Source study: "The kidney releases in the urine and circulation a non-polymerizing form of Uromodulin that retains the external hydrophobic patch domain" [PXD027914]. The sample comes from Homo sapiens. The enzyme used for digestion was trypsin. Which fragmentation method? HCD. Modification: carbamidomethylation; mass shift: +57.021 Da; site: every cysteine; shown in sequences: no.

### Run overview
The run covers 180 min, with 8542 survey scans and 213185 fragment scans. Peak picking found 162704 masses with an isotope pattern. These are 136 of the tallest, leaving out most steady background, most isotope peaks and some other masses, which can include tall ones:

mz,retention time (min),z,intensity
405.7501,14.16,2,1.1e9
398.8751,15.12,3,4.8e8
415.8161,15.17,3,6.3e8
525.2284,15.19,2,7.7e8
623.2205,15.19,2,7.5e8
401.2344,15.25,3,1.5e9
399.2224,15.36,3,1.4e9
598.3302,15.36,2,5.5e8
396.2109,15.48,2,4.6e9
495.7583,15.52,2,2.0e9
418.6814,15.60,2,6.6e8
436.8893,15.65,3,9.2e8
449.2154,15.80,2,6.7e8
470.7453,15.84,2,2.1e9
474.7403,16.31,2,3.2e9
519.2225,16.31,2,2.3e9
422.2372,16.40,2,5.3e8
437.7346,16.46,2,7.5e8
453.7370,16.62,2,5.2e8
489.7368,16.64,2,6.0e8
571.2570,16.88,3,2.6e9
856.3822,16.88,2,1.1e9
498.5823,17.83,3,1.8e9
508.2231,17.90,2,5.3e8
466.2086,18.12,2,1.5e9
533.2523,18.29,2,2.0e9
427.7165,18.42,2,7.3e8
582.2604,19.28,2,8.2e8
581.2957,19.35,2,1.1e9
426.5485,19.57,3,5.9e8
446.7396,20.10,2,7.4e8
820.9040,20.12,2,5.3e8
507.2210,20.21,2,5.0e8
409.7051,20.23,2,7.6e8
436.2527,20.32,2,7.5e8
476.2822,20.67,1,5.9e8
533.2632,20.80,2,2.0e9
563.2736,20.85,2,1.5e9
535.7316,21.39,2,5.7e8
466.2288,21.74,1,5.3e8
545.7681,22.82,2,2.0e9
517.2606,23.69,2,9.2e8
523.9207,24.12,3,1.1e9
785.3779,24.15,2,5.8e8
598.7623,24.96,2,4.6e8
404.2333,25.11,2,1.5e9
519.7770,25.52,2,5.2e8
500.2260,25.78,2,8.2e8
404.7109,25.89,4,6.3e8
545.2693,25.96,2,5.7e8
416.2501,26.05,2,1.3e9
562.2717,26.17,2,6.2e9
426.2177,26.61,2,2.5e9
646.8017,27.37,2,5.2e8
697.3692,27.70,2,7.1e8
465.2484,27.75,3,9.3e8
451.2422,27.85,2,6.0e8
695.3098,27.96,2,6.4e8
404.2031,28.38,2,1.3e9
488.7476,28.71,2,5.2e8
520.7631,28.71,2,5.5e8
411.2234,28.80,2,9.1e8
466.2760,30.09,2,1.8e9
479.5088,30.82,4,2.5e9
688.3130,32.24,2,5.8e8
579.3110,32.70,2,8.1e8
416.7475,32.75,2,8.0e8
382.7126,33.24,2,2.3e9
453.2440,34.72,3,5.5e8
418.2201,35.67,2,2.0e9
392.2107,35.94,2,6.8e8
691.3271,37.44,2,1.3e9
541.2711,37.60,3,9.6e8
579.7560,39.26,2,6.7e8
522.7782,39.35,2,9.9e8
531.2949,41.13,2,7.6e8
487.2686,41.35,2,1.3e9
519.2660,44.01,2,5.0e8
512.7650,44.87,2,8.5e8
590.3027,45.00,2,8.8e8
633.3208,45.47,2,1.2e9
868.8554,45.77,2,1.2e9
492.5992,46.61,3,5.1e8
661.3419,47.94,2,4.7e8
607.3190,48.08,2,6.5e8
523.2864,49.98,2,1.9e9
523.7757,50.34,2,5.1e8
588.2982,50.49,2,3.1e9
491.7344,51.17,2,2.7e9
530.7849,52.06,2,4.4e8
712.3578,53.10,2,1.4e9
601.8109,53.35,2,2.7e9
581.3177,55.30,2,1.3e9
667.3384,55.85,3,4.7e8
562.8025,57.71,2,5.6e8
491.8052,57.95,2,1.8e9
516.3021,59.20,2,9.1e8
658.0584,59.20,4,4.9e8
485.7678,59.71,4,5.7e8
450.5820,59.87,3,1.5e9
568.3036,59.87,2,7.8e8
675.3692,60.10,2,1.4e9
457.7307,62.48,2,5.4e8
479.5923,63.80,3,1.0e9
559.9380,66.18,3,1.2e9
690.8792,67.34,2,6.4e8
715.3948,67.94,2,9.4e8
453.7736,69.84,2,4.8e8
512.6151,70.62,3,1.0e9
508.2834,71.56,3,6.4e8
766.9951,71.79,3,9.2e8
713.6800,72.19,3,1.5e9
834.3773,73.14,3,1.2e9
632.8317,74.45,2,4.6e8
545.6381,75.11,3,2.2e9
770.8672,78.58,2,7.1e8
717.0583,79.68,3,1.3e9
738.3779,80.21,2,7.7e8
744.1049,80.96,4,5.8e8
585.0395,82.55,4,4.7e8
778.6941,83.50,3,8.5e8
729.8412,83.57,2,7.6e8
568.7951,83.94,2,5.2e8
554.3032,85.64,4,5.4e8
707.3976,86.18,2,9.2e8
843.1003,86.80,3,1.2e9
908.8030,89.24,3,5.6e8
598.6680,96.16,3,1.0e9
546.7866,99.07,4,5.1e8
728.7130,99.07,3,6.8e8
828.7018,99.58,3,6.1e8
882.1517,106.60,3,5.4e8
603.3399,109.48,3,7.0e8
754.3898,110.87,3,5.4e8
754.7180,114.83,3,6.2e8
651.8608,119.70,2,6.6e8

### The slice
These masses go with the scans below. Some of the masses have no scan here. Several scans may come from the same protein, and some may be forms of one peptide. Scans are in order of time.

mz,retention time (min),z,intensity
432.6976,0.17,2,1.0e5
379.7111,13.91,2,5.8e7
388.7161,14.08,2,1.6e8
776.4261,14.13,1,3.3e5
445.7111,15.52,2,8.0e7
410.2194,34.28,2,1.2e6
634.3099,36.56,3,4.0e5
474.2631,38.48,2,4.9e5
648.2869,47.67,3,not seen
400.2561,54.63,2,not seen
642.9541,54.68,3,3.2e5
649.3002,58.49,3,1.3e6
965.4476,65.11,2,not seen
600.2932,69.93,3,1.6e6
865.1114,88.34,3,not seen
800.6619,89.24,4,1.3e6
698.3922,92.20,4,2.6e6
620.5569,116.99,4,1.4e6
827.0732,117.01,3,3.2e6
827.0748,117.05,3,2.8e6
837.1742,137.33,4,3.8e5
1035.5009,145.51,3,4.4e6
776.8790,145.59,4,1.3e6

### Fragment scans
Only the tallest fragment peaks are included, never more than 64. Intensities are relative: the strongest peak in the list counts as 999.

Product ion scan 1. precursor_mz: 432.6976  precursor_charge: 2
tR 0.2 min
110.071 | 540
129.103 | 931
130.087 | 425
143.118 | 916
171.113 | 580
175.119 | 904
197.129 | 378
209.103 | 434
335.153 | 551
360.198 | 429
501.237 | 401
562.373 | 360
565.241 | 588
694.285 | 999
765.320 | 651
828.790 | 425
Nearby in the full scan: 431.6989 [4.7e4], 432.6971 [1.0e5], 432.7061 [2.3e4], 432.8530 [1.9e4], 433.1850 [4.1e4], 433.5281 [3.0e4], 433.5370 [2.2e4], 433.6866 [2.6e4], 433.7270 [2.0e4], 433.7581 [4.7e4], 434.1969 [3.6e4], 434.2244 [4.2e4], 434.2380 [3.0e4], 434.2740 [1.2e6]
Proposed peptides:
1) VAETECR [firm]
What each peak is: 143.118 [a2], 171.113 [b2], 175.119 [y1], 335.153 [y2], 565.241 [y4], 694.285 [y5], 765.320 [y6]

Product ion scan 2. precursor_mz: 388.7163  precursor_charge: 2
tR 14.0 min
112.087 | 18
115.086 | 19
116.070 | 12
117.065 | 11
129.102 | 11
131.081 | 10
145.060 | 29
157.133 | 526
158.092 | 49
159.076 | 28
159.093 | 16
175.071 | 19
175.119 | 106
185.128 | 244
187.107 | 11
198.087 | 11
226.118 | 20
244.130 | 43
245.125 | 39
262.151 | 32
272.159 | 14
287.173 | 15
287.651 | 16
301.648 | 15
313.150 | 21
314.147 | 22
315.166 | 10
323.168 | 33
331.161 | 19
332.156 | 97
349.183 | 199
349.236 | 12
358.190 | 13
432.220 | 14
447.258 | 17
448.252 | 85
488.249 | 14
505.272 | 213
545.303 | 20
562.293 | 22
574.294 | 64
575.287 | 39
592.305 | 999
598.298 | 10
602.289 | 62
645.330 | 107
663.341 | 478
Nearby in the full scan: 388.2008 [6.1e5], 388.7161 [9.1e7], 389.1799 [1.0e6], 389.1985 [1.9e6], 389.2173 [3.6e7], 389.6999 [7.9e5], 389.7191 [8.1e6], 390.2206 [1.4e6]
Proposed peptides:
1) LASGVSSR [firm]
What each peak is: 112.087 [immonium R-NH3], 117.065 [internal-SG-CO], 131.081 [internal-AS-CO], 145.060 [internal-SG], 157.133 [a2], 158.092 [y1-NH3], 159.076 [internal-AS], 175.071 [internal-SS], 175.119 [y1], 185.128 [b2], 187.107 [internal-VS], 226.118 [internal-SGV-H2O], 244.130 [internal-SGV], 245.125 [y2-NH3], 262.151 [y2], 272.159 [b3], 287.651 [y6-H2O++], 315.166 [internal-ASGV], 323.168 [y7-H2O++], 331.161 [internal-SGVS], 332.156 [y3-NH3], 349.183 [y3], 448.252 [y4], 488.249 [y5-NH3], 505.272 [y5], 574.294 [y6-H2O], 592.305 [y6], 645.330 [y7-H2O], 663.341 [y7]

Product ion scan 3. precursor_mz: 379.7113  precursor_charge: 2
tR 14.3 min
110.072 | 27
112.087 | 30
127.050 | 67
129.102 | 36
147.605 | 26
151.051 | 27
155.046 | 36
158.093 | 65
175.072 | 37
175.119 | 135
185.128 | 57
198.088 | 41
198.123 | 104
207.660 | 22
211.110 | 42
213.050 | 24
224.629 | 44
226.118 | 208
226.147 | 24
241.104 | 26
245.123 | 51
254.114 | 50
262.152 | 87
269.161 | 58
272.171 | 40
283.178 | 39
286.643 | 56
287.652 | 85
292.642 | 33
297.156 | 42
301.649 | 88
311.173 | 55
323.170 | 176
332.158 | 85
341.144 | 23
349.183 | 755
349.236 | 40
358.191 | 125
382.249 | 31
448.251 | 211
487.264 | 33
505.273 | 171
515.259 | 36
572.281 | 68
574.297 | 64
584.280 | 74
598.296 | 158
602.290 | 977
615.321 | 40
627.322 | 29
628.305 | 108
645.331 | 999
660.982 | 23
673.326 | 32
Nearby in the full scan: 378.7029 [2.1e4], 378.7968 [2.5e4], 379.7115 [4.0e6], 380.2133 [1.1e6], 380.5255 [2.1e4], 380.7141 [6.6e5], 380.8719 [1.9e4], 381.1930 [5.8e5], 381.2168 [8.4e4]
Relative to scan 2, this peptide measures about 18.01 Da lighter. Shared peaks include scan 2's b2, y1, y2, y3, y4 and y5. Moved by the same mass: scan 2's y6 to 574.297, y7 to 645.331.
Proposed peptides:
1) LAS(-18.01)GVSSR [good]
What each peak is: 112.087 [immonium R-NH3], 127.050 [internal-S(-18.01)G], 158.093 [y1-NH3], 175.072 [internal-SS], 175.119 [y1], 185.128 [b2], 198.088 [internal-AS(-18.01)G], 224.629 [y4++], 226.118 [internal-S(-18.01)GV], 245.123 [y2-NH3], 262.152 [y2], 283.178 [a4], 287.652 [y6++], 297.156 [internal-AS(-18.01)GV], 311.173 [b4], 323.170 [y7++], 332.158 [y3-NH3], 349.183 [y3], 448.251 [y4], 487.264 [y5-H2O], 505.273 [y5], 574.297 [y6], 627.322 [y7-H2O], 628.305 [y7-NH3], 645.331 [y7]

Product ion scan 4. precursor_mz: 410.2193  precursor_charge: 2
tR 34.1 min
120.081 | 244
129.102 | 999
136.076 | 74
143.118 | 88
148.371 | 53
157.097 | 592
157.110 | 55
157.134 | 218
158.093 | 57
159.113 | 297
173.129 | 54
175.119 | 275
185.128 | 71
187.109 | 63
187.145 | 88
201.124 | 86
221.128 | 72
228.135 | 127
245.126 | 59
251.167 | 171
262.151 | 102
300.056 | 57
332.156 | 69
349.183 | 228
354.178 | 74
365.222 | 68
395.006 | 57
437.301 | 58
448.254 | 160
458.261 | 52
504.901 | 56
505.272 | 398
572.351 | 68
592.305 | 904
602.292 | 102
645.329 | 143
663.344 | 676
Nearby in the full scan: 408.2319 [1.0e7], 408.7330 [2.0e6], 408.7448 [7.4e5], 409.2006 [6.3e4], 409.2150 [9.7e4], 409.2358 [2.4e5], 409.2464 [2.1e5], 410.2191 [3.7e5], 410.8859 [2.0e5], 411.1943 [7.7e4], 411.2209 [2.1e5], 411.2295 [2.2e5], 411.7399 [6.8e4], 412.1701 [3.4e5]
Against scan 2, this peptide measures about 43.01 Da heavier. Recurring here: scan 2's y1, y2, y3, y4, y5, y6 and y7. Shifted by that mass: that scan's b2 to 228.135.
Proposed peptides:
1) (+43.01)-LASGVSSR [good]
What each peak is: 129.102 [a1], 157.097 [b1], 157.110 [y1-H2O], 158.093 [y1-NH3], 159.113 [internal-VS-CO], 175.119 [y1], 187.109 [internal-VS], 228.135 [b2], 245.126 [y2-NH3], 262.151 [y2], 332.156 [y3-NH3], 349.183 [y3], 354.178 [b4-H2O], 448.254 [y4], 505.272 [y5], 592.305 [y6], 663.344 [y7]

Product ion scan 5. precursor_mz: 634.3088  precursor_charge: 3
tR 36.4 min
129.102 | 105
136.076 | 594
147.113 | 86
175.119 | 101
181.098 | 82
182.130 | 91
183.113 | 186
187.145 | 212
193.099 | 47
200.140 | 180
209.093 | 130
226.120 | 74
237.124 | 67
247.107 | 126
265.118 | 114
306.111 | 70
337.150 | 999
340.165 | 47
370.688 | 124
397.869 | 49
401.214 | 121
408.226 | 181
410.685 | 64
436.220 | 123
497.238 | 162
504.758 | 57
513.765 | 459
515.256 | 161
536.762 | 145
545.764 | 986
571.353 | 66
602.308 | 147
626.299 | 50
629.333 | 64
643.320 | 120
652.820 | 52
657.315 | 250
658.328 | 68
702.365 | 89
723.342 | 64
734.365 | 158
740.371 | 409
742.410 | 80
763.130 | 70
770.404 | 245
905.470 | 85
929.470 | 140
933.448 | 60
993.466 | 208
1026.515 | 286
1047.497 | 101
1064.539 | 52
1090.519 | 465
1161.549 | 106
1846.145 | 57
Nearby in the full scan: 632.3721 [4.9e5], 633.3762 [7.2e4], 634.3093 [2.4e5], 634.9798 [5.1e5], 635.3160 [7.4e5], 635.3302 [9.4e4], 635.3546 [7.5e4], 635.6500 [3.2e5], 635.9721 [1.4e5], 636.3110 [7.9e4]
Proposed peptides:
1) REIEELYNNPQNPER [firm]
What each peak is: 136.076 [immonium Y], 175.119 [y1], 370.688 [y6++], 401.214 [y3], 515.256 [y4], 643.320 [y5], 657.315 [b5], 723.342 [y6-NH3], 740.371 [y6], 742.410 [a6], 770.404 [b6], 1047.497 [b8], 1161.549 [b9]

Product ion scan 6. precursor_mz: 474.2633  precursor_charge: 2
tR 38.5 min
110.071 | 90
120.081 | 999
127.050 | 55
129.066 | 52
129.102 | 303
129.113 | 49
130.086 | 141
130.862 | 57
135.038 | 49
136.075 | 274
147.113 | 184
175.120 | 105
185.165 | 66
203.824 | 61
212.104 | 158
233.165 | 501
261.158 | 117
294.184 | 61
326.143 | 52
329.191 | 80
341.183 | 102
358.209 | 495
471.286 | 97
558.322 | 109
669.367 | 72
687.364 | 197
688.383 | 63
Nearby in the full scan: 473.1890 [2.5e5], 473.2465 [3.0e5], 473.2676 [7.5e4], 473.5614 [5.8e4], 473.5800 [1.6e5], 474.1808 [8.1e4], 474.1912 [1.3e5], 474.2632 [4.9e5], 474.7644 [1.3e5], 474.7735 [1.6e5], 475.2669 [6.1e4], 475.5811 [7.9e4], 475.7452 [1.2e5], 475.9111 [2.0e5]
Proposed peptides:
1) FIESLPNK [firm]
What each peak is: 120.081 [immonium F], 129.102 [y1-H2O], 130.086 [y1-NH3], 147.113 [y1], 212.104 [internal-PN], 233.165 [a2], 261.158 [b2], 341.183 [y3-NH3], 358.209 [y3], 471.286 [y4], 558.322 [y5], 669.367 [b6-H2O], 687.364 [b6]

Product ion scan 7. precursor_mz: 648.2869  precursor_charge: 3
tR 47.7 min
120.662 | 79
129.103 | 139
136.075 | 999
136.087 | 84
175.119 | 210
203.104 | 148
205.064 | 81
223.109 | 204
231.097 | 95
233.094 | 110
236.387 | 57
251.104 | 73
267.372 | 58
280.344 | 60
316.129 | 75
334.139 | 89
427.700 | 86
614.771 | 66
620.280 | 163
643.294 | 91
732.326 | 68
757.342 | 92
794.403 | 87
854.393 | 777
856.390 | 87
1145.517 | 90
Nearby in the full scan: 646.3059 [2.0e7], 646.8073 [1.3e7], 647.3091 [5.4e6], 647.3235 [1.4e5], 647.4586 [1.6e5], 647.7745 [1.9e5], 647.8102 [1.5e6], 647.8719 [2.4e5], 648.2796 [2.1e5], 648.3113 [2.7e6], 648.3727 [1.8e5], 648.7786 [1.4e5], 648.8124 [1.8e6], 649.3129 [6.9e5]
Proposed peptides:
1) YSTELGM(+15.99)YQPHCGLDR [good]
What each peak is: 136.075 [immonium Y], 175.119 [y1], 203.104 [internal-TE-CO], 205.064 [internal-GM(+15.99)], 223.109 [a2], 231.097 [internal-TE], 233.094 [b2-H2O], 251.104 [b2], 334.139 [b3-H2O], 427.700 [y7++], 620.280 [y5], 757.342 [y6], 854.393 [y7], 1145.517 [y9]

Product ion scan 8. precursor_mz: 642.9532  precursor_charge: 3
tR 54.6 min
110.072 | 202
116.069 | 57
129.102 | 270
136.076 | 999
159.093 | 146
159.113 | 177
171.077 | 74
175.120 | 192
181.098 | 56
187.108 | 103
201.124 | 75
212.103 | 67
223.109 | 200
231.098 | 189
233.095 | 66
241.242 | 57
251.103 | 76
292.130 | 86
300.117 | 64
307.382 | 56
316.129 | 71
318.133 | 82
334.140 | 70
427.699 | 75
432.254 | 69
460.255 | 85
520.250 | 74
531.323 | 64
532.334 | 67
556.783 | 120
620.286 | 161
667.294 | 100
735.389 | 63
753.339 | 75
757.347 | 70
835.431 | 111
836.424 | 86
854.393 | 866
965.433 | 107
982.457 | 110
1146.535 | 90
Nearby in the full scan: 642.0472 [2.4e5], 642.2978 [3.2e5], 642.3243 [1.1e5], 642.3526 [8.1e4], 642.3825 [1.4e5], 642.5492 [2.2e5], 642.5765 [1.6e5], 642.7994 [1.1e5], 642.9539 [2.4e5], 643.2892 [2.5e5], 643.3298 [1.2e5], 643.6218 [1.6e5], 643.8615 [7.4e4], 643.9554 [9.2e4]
Compared with scan 7, this peptide measures about 16.00 Da lighter. Shared peaks include scan 7's b2, y1, y5, y6, y7 and y7++.
Proposed peptides:
1) YSTELGMYQPHCGLDR [firm]
What each peak is: 110.072 [immonium H], 136.076 [immonium Y], 175.120 [y1], 223.109 [a2], 231.098 [internal-TE], 233.095 [b2-H2O], 251.103 [b2], 292.130 [internal-YQ], 318.133 [internal-STE], 334.140 [b3-H2O], 427.699 [y7++], 460.255 [y4], 620.286 [y5], 667.294 [y11++], 757.347 [y6], 854.393 [y7], 965.433 [y8-NH3], 982.457 [y8]

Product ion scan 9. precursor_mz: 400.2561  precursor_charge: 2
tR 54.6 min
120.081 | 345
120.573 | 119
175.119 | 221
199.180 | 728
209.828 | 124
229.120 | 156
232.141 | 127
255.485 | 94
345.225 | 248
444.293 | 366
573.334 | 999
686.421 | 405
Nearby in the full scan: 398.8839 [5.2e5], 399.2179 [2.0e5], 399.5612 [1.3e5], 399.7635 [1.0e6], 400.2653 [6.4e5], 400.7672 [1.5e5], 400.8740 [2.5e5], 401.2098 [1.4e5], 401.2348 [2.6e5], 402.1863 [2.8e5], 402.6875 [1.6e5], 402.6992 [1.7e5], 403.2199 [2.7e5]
Proposed peptides:
1) LLEIVGR [speculative]
2) LLEVLGR [speculative]
3) ILEVIGR [speculative]
What each peak is (best match): 175.119 [y1], 199.180 [a2], 232.141 [y2], 444.293 [y4], 573.334 [y5], 686.421 [y6]

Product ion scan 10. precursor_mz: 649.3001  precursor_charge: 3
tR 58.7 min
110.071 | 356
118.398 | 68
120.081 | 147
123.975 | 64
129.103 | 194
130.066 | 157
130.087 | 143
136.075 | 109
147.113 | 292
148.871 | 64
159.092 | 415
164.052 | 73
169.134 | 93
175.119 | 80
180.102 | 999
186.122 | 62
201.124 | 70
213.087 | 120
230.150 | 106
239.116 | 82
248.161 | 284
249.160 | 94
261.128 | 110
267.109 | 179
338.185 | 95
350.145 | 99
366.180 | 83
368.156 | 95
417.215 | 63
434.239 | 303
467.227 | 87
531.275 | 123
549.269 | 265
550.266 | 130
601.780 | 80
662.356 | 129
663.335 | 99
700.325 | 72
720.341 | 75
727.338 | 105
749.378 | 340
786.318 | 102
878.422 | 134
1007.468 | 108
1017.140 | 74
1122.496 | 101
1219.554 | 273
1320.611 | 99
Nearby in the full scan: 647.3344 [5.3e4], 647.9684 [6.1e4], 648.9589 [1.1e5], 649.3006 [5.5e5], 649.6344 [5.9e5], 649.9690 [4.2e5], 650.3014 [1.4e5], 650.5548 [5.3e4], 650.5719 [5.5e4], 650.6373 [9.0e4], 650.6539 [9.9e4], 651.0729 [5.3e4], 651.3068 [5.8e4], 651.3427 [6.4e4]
Proposed peptides:
1) LM(+15.99)VEHTPDEESIDWTK [firm]
What each peak is: 110.071 [immonium H], 129.103 [y1-H2O], 130.087 [y1-NH3], 147.113 [y1], 159.092 [immonium W], 201.124 [internal-SI], 213.087 [internal-PD], 230.150 [y2-H2O], 239.116 [internal-HT], 248.161 [y2], 261.128 [b2], 267.109 [internal-EH], 350.145 [internal-EHT-H2O], 366.180 [internal-VEH], 368.156 [internal-EHT], 417.215 [y3-NH3], 434.239 [y3], 467.227 [internal-VEHT], 549.269 [y4], 662.356 [y5], 727.338 [b6], 749.378 [y6], 878.422 [y7], 1007.468 [y8], 1122.496 [y9], 1219.554 [y10], 1320.611 [y11]

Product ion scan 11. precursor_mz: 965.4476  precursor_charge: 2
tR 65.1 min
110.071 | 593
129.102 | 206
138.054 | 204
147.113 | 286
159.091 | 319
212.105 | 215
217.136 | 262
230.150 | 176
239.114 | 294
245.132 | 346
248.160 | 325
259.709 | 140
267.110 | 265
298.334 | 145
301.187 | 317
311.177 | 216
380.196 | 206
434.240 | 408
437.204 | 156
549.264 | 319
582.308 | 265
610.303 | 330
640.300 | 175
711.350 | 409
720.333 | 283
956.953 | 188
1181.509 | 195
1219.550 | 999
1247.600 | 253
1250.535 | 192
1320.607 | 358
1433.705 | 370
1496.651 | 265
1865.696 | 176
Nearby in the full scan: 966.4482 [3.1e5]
Relative to scan 10, this peptide measures about 16.00 Da lighter. Shared peaks include that scan's y1, y2, y3, y4, y10 and y11. Shifted by that mass: scan 10's b2 to 245.132, b6 to 711.350.
Proposed peptides:
1) LMVEHTPDEESIDWTK [firm]
What each peak is: 110.071 [immonium H], 129.102 [y1-H2O], 147.113 [y1], 159.091 [immonium W], 217.136 [a2], 230.150 [y2-H2O], 239.114 [internal-HT], 245.132 [b2], 248.160 [y2], 267.110 [internal-EH], 434.240 [y3], 549.264 [y4], 582.308 [a5], 610.303 [b5], 711.350 [b6], 720.333 [y12-H2O++], 1181.509 [b10], 1219.550 [y10], 1250.535 [b11-H2O], 1320.607 [y11], 1496.651 [b13]

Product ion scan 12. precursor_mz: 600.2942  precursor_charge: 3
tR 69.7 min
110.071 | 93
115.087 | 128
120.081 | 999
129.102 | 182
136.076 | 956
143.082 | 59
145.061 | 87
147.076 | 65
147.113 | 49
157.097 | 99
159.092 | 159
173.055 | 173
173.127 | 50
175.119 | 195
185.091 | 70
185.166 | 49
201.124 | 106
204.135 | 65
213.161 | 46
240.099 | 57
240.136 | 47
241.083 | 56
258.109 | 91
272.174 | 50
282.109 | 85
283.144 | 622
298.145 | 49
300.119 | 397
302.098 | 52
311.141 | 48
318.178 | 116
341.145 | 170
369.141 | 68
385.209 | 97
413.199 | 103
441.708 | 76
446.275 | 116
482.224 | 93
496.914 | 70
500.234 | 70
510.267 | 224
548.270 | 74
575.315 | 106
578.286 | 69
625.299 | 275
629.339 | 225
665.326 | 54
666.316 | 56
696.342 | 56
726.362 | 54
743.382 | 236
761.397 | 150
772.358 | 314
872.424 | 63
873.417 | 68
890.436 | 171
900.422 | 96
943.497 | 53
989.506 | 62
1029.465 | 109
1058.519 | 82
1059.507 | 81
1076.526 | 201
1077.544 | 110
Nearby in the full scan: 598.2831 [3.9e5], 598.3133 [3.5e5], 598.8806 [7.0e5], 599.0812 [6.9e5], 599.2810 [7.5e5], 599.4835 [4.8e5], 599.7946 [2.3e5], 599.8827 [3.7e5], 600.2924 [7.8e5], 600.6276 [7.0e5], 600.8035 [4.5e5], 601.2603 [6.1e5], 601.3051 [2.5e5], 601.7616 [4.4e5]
Proposed peptides:
1) FYPSDISVEWEKNGK [firm]
What each peak is: 120.081 [immonium F], 129.102 [y1-H2O], 136.076 [immonium Y], 147.113 [y1], 157.097 [internal-PS-CO], 159.092 [immonium W], 173.127 [internal-IS-CO], 185.091 [internal-PS], 201.124 [internal-IS], 204.135 [y2], 282.109 [internal-PSD-H2O], 283.144 [a2], 300.119 [internal-PSD], 311.141 [b2], 318.178 [y3], 446.275 [y4], 496.914 [y13+++], 500.234 [internal-PSDIS], 575.315 [y5], 696.342 [y12++], 743.382 [y6-H2O], 761.397 [y6], 872.424 [y7-H2O], 873.417 [y7-NH3], 890.436 [y7], 989.506 [y8], 1058.519 [y9-H2O], 1059.507 [y9-NH3]

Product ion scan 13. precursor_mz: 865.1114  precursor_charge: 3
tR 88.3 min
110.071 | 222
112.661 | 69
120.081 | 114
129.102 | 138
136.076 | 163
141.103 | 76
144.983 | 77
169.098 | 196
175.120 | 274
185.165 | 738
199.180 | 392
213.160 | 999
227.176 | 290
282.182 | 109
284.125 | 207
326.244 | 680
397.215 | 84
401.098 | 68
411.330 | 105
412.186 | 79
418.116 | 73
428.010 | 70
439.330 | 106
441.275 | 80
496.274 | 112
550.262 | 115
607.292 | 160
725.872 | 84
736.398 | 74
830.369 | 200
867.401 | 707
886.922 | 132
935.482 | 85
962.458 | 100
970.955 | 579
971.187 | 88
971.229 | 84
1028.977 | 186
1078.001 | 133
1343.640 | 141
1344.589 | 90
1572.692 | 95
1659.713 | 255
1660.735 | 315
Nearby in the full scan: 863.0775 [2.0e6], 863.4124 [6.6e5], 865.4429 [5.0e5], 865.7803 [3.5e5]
Proposed peptides:
1) LVIIVDPAISNN(+0.98)SSSSKPYGPYDR [tentative]
2) LVIIVDPAISN(+0.98)NSSSSKPYGPYDR [speculative]
The peaks do not settle the modification site.
What each peak is (best match): 136.076 [immonium Y], 141.103 [internal-PA-CO], 169.098 [internal-PA], 175.120 [y1], 185.165 [a2], 199.180 [internal-II-CO], 213.160 [b2], 227.176 [internal-II], 282.182 [internal-PAI], 284.125 [internal-DPA], 326.244 [b3], 439.330 [b4], 441.275 [internal-IIVD], 550.262 [y4], 607.292 [y5], 830.369 [y15++], 867.401 [y7], 970.955 [y18++], 1078.001 [y20++], 1343.640 [y12], 1572.692 [y14], 1659.713 [y15]

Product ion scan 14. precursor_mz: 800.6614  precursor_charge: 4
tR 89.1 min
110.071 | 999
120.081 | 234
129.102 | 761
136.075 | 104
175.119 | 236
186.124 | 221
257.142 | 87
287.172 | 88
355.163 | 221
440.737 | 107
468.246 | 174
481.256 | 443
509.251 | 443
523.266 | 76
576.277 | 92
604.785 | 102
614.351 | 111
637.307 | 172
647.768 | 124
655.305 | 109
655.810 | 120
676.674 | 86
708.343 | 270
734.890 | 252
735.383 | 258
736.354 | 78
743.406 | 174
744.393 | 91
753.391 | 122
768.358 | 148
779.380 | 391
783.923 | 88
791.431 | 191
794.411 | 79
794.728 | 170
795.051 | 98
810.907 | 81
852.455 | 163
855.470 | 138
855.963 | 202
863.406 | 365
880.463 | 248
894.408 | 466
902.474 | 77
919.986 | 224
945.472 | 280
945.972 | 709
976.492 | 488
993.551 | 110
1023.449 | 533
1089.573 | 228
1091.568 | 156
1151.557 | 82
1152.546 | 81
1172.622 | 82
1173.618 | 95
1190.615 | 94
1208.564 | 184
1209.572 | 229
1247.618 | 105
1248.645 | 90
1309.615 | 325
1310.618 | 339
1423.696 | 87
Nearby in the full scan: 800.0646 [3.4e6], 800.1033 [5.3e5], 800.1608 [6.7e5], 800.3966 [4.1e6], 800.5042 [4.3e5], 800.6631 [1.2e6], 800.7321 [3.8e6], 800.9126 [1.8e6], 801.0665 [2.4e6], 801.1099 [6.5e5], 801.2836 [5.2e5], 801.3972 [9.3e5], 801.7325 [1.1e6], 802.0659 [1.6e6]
Proposed peptides: not identified

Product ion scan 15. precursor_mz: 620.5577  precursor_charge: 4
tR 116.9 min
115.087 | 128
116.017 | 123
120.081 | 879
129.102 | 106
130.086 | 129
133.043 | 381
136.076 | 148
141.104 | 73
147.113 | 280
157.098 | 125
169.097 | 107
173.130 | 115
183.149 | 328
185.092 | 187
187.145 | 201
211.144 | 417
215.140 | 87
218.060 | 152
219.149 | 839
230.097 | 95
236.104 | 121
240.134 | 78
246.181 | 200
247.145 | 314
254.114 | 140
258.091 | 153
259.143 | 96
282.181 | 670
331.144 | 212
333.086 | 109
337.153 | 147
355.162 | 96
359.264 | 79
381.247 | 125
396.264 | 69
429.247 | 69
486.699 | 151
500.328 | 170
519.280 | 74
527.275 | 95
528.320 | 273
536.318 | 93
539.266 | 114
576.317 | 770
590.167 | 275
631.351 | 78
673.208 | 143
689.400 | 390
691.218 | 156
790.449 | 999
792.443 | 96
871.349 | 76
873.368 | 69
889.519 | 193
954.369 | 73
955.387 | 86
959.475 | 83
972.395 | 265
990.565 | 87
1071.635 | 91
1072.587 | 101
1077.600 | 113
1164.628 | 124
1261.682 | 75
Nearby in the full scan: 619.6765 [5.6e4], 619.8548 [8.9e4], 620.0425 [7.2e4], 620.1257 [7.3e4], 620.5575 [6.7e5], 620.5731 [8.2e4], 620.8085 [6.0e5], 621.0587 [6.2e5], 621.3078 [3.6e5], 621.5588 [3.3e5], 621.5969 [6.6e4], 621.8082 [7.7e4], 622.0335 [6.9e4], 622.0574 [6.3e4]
Proposed peptides:
1) VFPLAPCCGDTPSSTVTLGCLVK [firm]
What each peak is: 120.081 [immonium F], 129.102 [y1-H2O], 130.086 [y1-NH3], 133.043 [immonium C(cam)], 147.113 [y1], 157.098 [internal-PS-CO], 169.097 [internal-AP], 183.149 [internal-PL-CO], 185.092 [internal-PS], 187.145 [internal-TL-CO], 211.144 [internal-PL], 215.140 [internal-TL], 218.060 [internal-CG], 219.149 [a2], 230.097 [internal-PC-CO], 246.181 [y2], 247.145 [b2], 258.091 [internal-PC], 282.181 [internal-PLA], 331.144 [internal-LGC], 333.086 [internal-CGD], 359.264 [y3], 429.247 [internal-FPLA], 528.320 [b5], 539.266 [internal-PLAPC], 576.317 [y5], 590.167 [internal-PCCGD], 631.351 [y12++], 689.400 [y6], 691.218 [internal-PCCGDT], 790.449 [y7], 889.519 [y8], 990.565 [y9], 1077.600 [y10], 1164.628 [y11], 1261.682 [y12]

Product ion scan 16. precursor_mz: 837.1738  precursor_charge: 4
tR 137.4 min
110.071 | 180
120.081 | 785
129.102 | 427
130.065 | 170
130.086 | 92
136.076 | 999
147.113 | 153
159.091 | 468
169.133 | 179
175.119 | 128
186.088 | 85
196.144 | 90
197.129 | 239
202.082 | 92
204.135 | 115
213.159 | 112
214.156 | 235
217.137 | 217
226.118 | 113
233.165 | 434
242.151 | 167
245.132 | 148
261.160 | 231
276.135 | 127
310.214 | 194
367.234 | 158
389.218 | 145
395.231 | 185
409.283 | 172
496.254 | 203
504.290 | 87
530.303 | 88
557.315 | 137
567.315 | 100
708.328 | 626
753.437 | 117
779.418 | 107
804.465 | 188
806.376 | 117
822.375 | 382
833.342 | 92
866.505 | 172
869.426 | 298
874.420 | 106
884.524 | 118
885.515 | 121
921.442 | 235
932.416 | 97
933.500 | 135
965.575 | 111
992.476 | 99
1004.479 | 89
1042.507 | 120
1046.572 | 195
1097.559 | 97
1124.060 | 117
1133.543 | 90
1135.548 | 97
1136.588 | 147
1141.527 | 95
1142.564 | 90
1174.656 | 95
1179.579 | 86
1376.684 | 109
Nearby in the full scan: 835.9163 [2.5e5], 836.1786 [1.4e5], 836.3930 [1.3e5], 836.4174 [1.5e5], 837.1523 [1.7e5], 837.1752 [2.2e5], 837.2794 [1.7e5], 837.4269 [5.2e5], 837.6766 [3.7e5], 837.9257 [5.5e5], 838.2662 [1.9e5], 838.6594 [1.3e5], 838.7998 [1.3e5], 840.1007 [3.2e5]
Proposed peptides:
1) LFQLMVEHTPDEESIDWTKIEPSVNFLK [good]
What each peak is: 110.071 [immonium H], 120.081 [immonium F], 129.102 [y1-H2O], 130.086 [y1-NH3], 147.113 [y1], 159.091 [immonium W], 204.135 [y3++], 233.165 [a2], 261.160 [b2], 389.218 [b3], 504.290 [y4-NH3], 804.465 [y7], 933.500 [y8], 1046.572 [y9], 1124.060 [y19++], 1141.527 [b19-H2O++], 1179.579 [b10-NH3]

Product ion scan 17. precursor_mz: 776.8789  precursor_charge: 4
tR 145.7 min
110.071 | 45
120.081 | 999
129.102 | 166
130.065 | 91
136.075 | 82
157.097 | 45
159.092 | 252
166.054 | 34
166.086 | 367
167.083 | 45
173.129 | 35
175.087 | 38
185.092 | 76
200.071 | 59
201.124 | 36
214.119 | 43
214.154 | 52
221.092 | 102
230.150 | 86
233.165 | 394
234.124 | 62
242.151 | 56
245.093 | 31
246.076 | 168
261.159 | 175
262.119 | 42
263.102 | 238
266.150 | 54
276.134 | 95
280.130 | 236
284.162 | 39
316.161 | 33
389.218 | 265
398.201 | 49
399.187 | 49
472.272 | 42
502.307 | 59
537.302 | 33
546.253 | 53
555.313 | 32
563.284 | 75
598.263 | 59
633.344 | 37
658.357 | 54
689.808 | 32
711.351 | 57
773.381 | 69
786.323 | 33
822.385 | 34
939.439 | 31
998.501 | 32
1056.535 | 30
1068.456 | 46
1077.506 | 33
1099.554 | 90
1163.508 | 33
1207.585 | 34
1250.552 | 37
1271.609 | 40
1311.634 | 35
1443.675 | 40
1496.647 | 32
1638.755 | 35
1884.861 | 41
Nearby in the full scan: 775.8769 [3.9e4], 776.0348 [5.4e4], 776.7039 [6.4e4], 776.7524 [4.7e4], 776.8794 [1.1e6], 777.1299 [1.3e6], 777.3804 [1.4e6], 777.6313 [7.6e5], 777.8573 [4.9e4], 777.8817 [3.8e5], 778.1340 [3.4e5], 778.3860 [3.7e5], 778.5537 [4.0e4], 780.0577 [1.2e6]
Compared with scan 16, the neutral mass is about 241.18 Da lighter. Recurring here: that scan's b2 and b3. Shifted by that mass: that scan's y7 to 563.284 (y5 here).
Proposed peptides:
1) LFQLMVEHTPDEESIDWTKIEPSVNF [good]
What each peak is: 110.071 [immonium H], 120.081 [immonium F], 157.097 [internal-PS-CO], 159.092 [immonium W], 166.086 [y1], 167.083 [internal-PS-H2O], 173.129 [internal-SI-CO], 185.092 [internal-PS], 201.124 [internal-SI], 214.119 [internal-VN], 214.154 [internal-QL-CO], 230.150 [internal-TK], 233.165 [a2], 242.151 [internal-QL], 261.159 [b2], 262.119 [y2-H2O], 263.102 [y2-NH3], 266.150 [internal-PSV-H2O], 276.134 [internal-FQ], 280.130 [y2], 284.162 [internal-PSV], 389.218 [b3], 398.201 [internal-PSVN], 472.272 [internal-TKIE], 502.307 [b4], 546.253 [y5-NH3], 563.284 [y5], 633.344 [b5], 998.501 [b8], 1077.506 [b18-H2O++], 1099.554 [b9], 1271.609 [b21++], 1311.634 [b11], 1638.755 [b14-H2O], 1884.861 [b16]

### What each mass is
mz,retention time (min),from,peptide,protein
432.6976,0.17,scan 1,VAETECR,"KRT13 (or a close relative), a contaminant"
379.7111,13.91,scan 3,LAS(-18.01)GVSSR,-
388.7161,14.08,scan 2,LASGVSSR,-
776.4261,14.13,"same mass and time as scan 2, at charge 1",LASGVSSR,-
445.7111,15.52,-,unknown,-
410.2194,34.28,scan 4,(+43.01)-LASGVSSR,-
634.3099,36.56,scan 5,REIEELYNNPQNPER,MGAM
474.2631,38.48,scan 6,FIESLPNK,ABCB1
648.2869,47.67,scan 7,YSTELGM(+15.99)YQPHCGLDR,MIOX
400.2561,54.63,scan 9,LLEIVGR (only a guess),-
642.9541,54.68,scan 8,YSTELGMYQPHCGLDR,MIOX
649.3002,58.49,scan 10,LM(+15.99)VEHTPDEESIDWTK,LMAN2
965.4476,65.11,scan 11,LMVEHTPDEESIDWTK,LMAN2
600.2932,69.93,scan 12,FYPSDISVEWEKNGK,-
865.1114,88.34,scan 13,LVIIVDPAISNN(+0.98)SSSSKPYGPYDR (site uncertain),MGAM
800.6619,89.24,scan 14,unknown,-
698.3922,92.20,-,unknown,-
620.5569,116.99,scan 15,VFPLAPCCGDTPSSTVTLGCLVK,-
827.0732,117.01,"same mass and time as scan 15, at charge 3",VFPLAPCCGDTPSSTVTLGCLVK,-
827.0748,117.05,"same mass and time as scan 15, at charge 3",VFPLAPCCGDTPSSTVTLGCLVK,-
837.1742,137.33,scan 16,LFQLMVEHTPDEESIDWTKIEPSVNFLK,LMAN2
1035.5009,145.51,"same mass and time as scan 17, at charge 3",LFQLMVEHTPDEESIDWTKIEPSVNF,LMAN2
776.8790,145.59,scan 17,LFQLMVEHTPDEESIDWTKIEPSVNF,LMAN2

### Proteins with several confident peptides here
- Scans 5 and 13: 2 peptides of Maltase-glucoamylase (MGAM, O43451). These scans cover residues 447-470 and 1396-1410 of its 2753 residues.
- Scans 10, 11, 16 and 17: 3 peptides of Vesicular integral-membrane protein VIP36 (LMAN2, Q12907). These scans cover residues 273-300 of its 356 residues.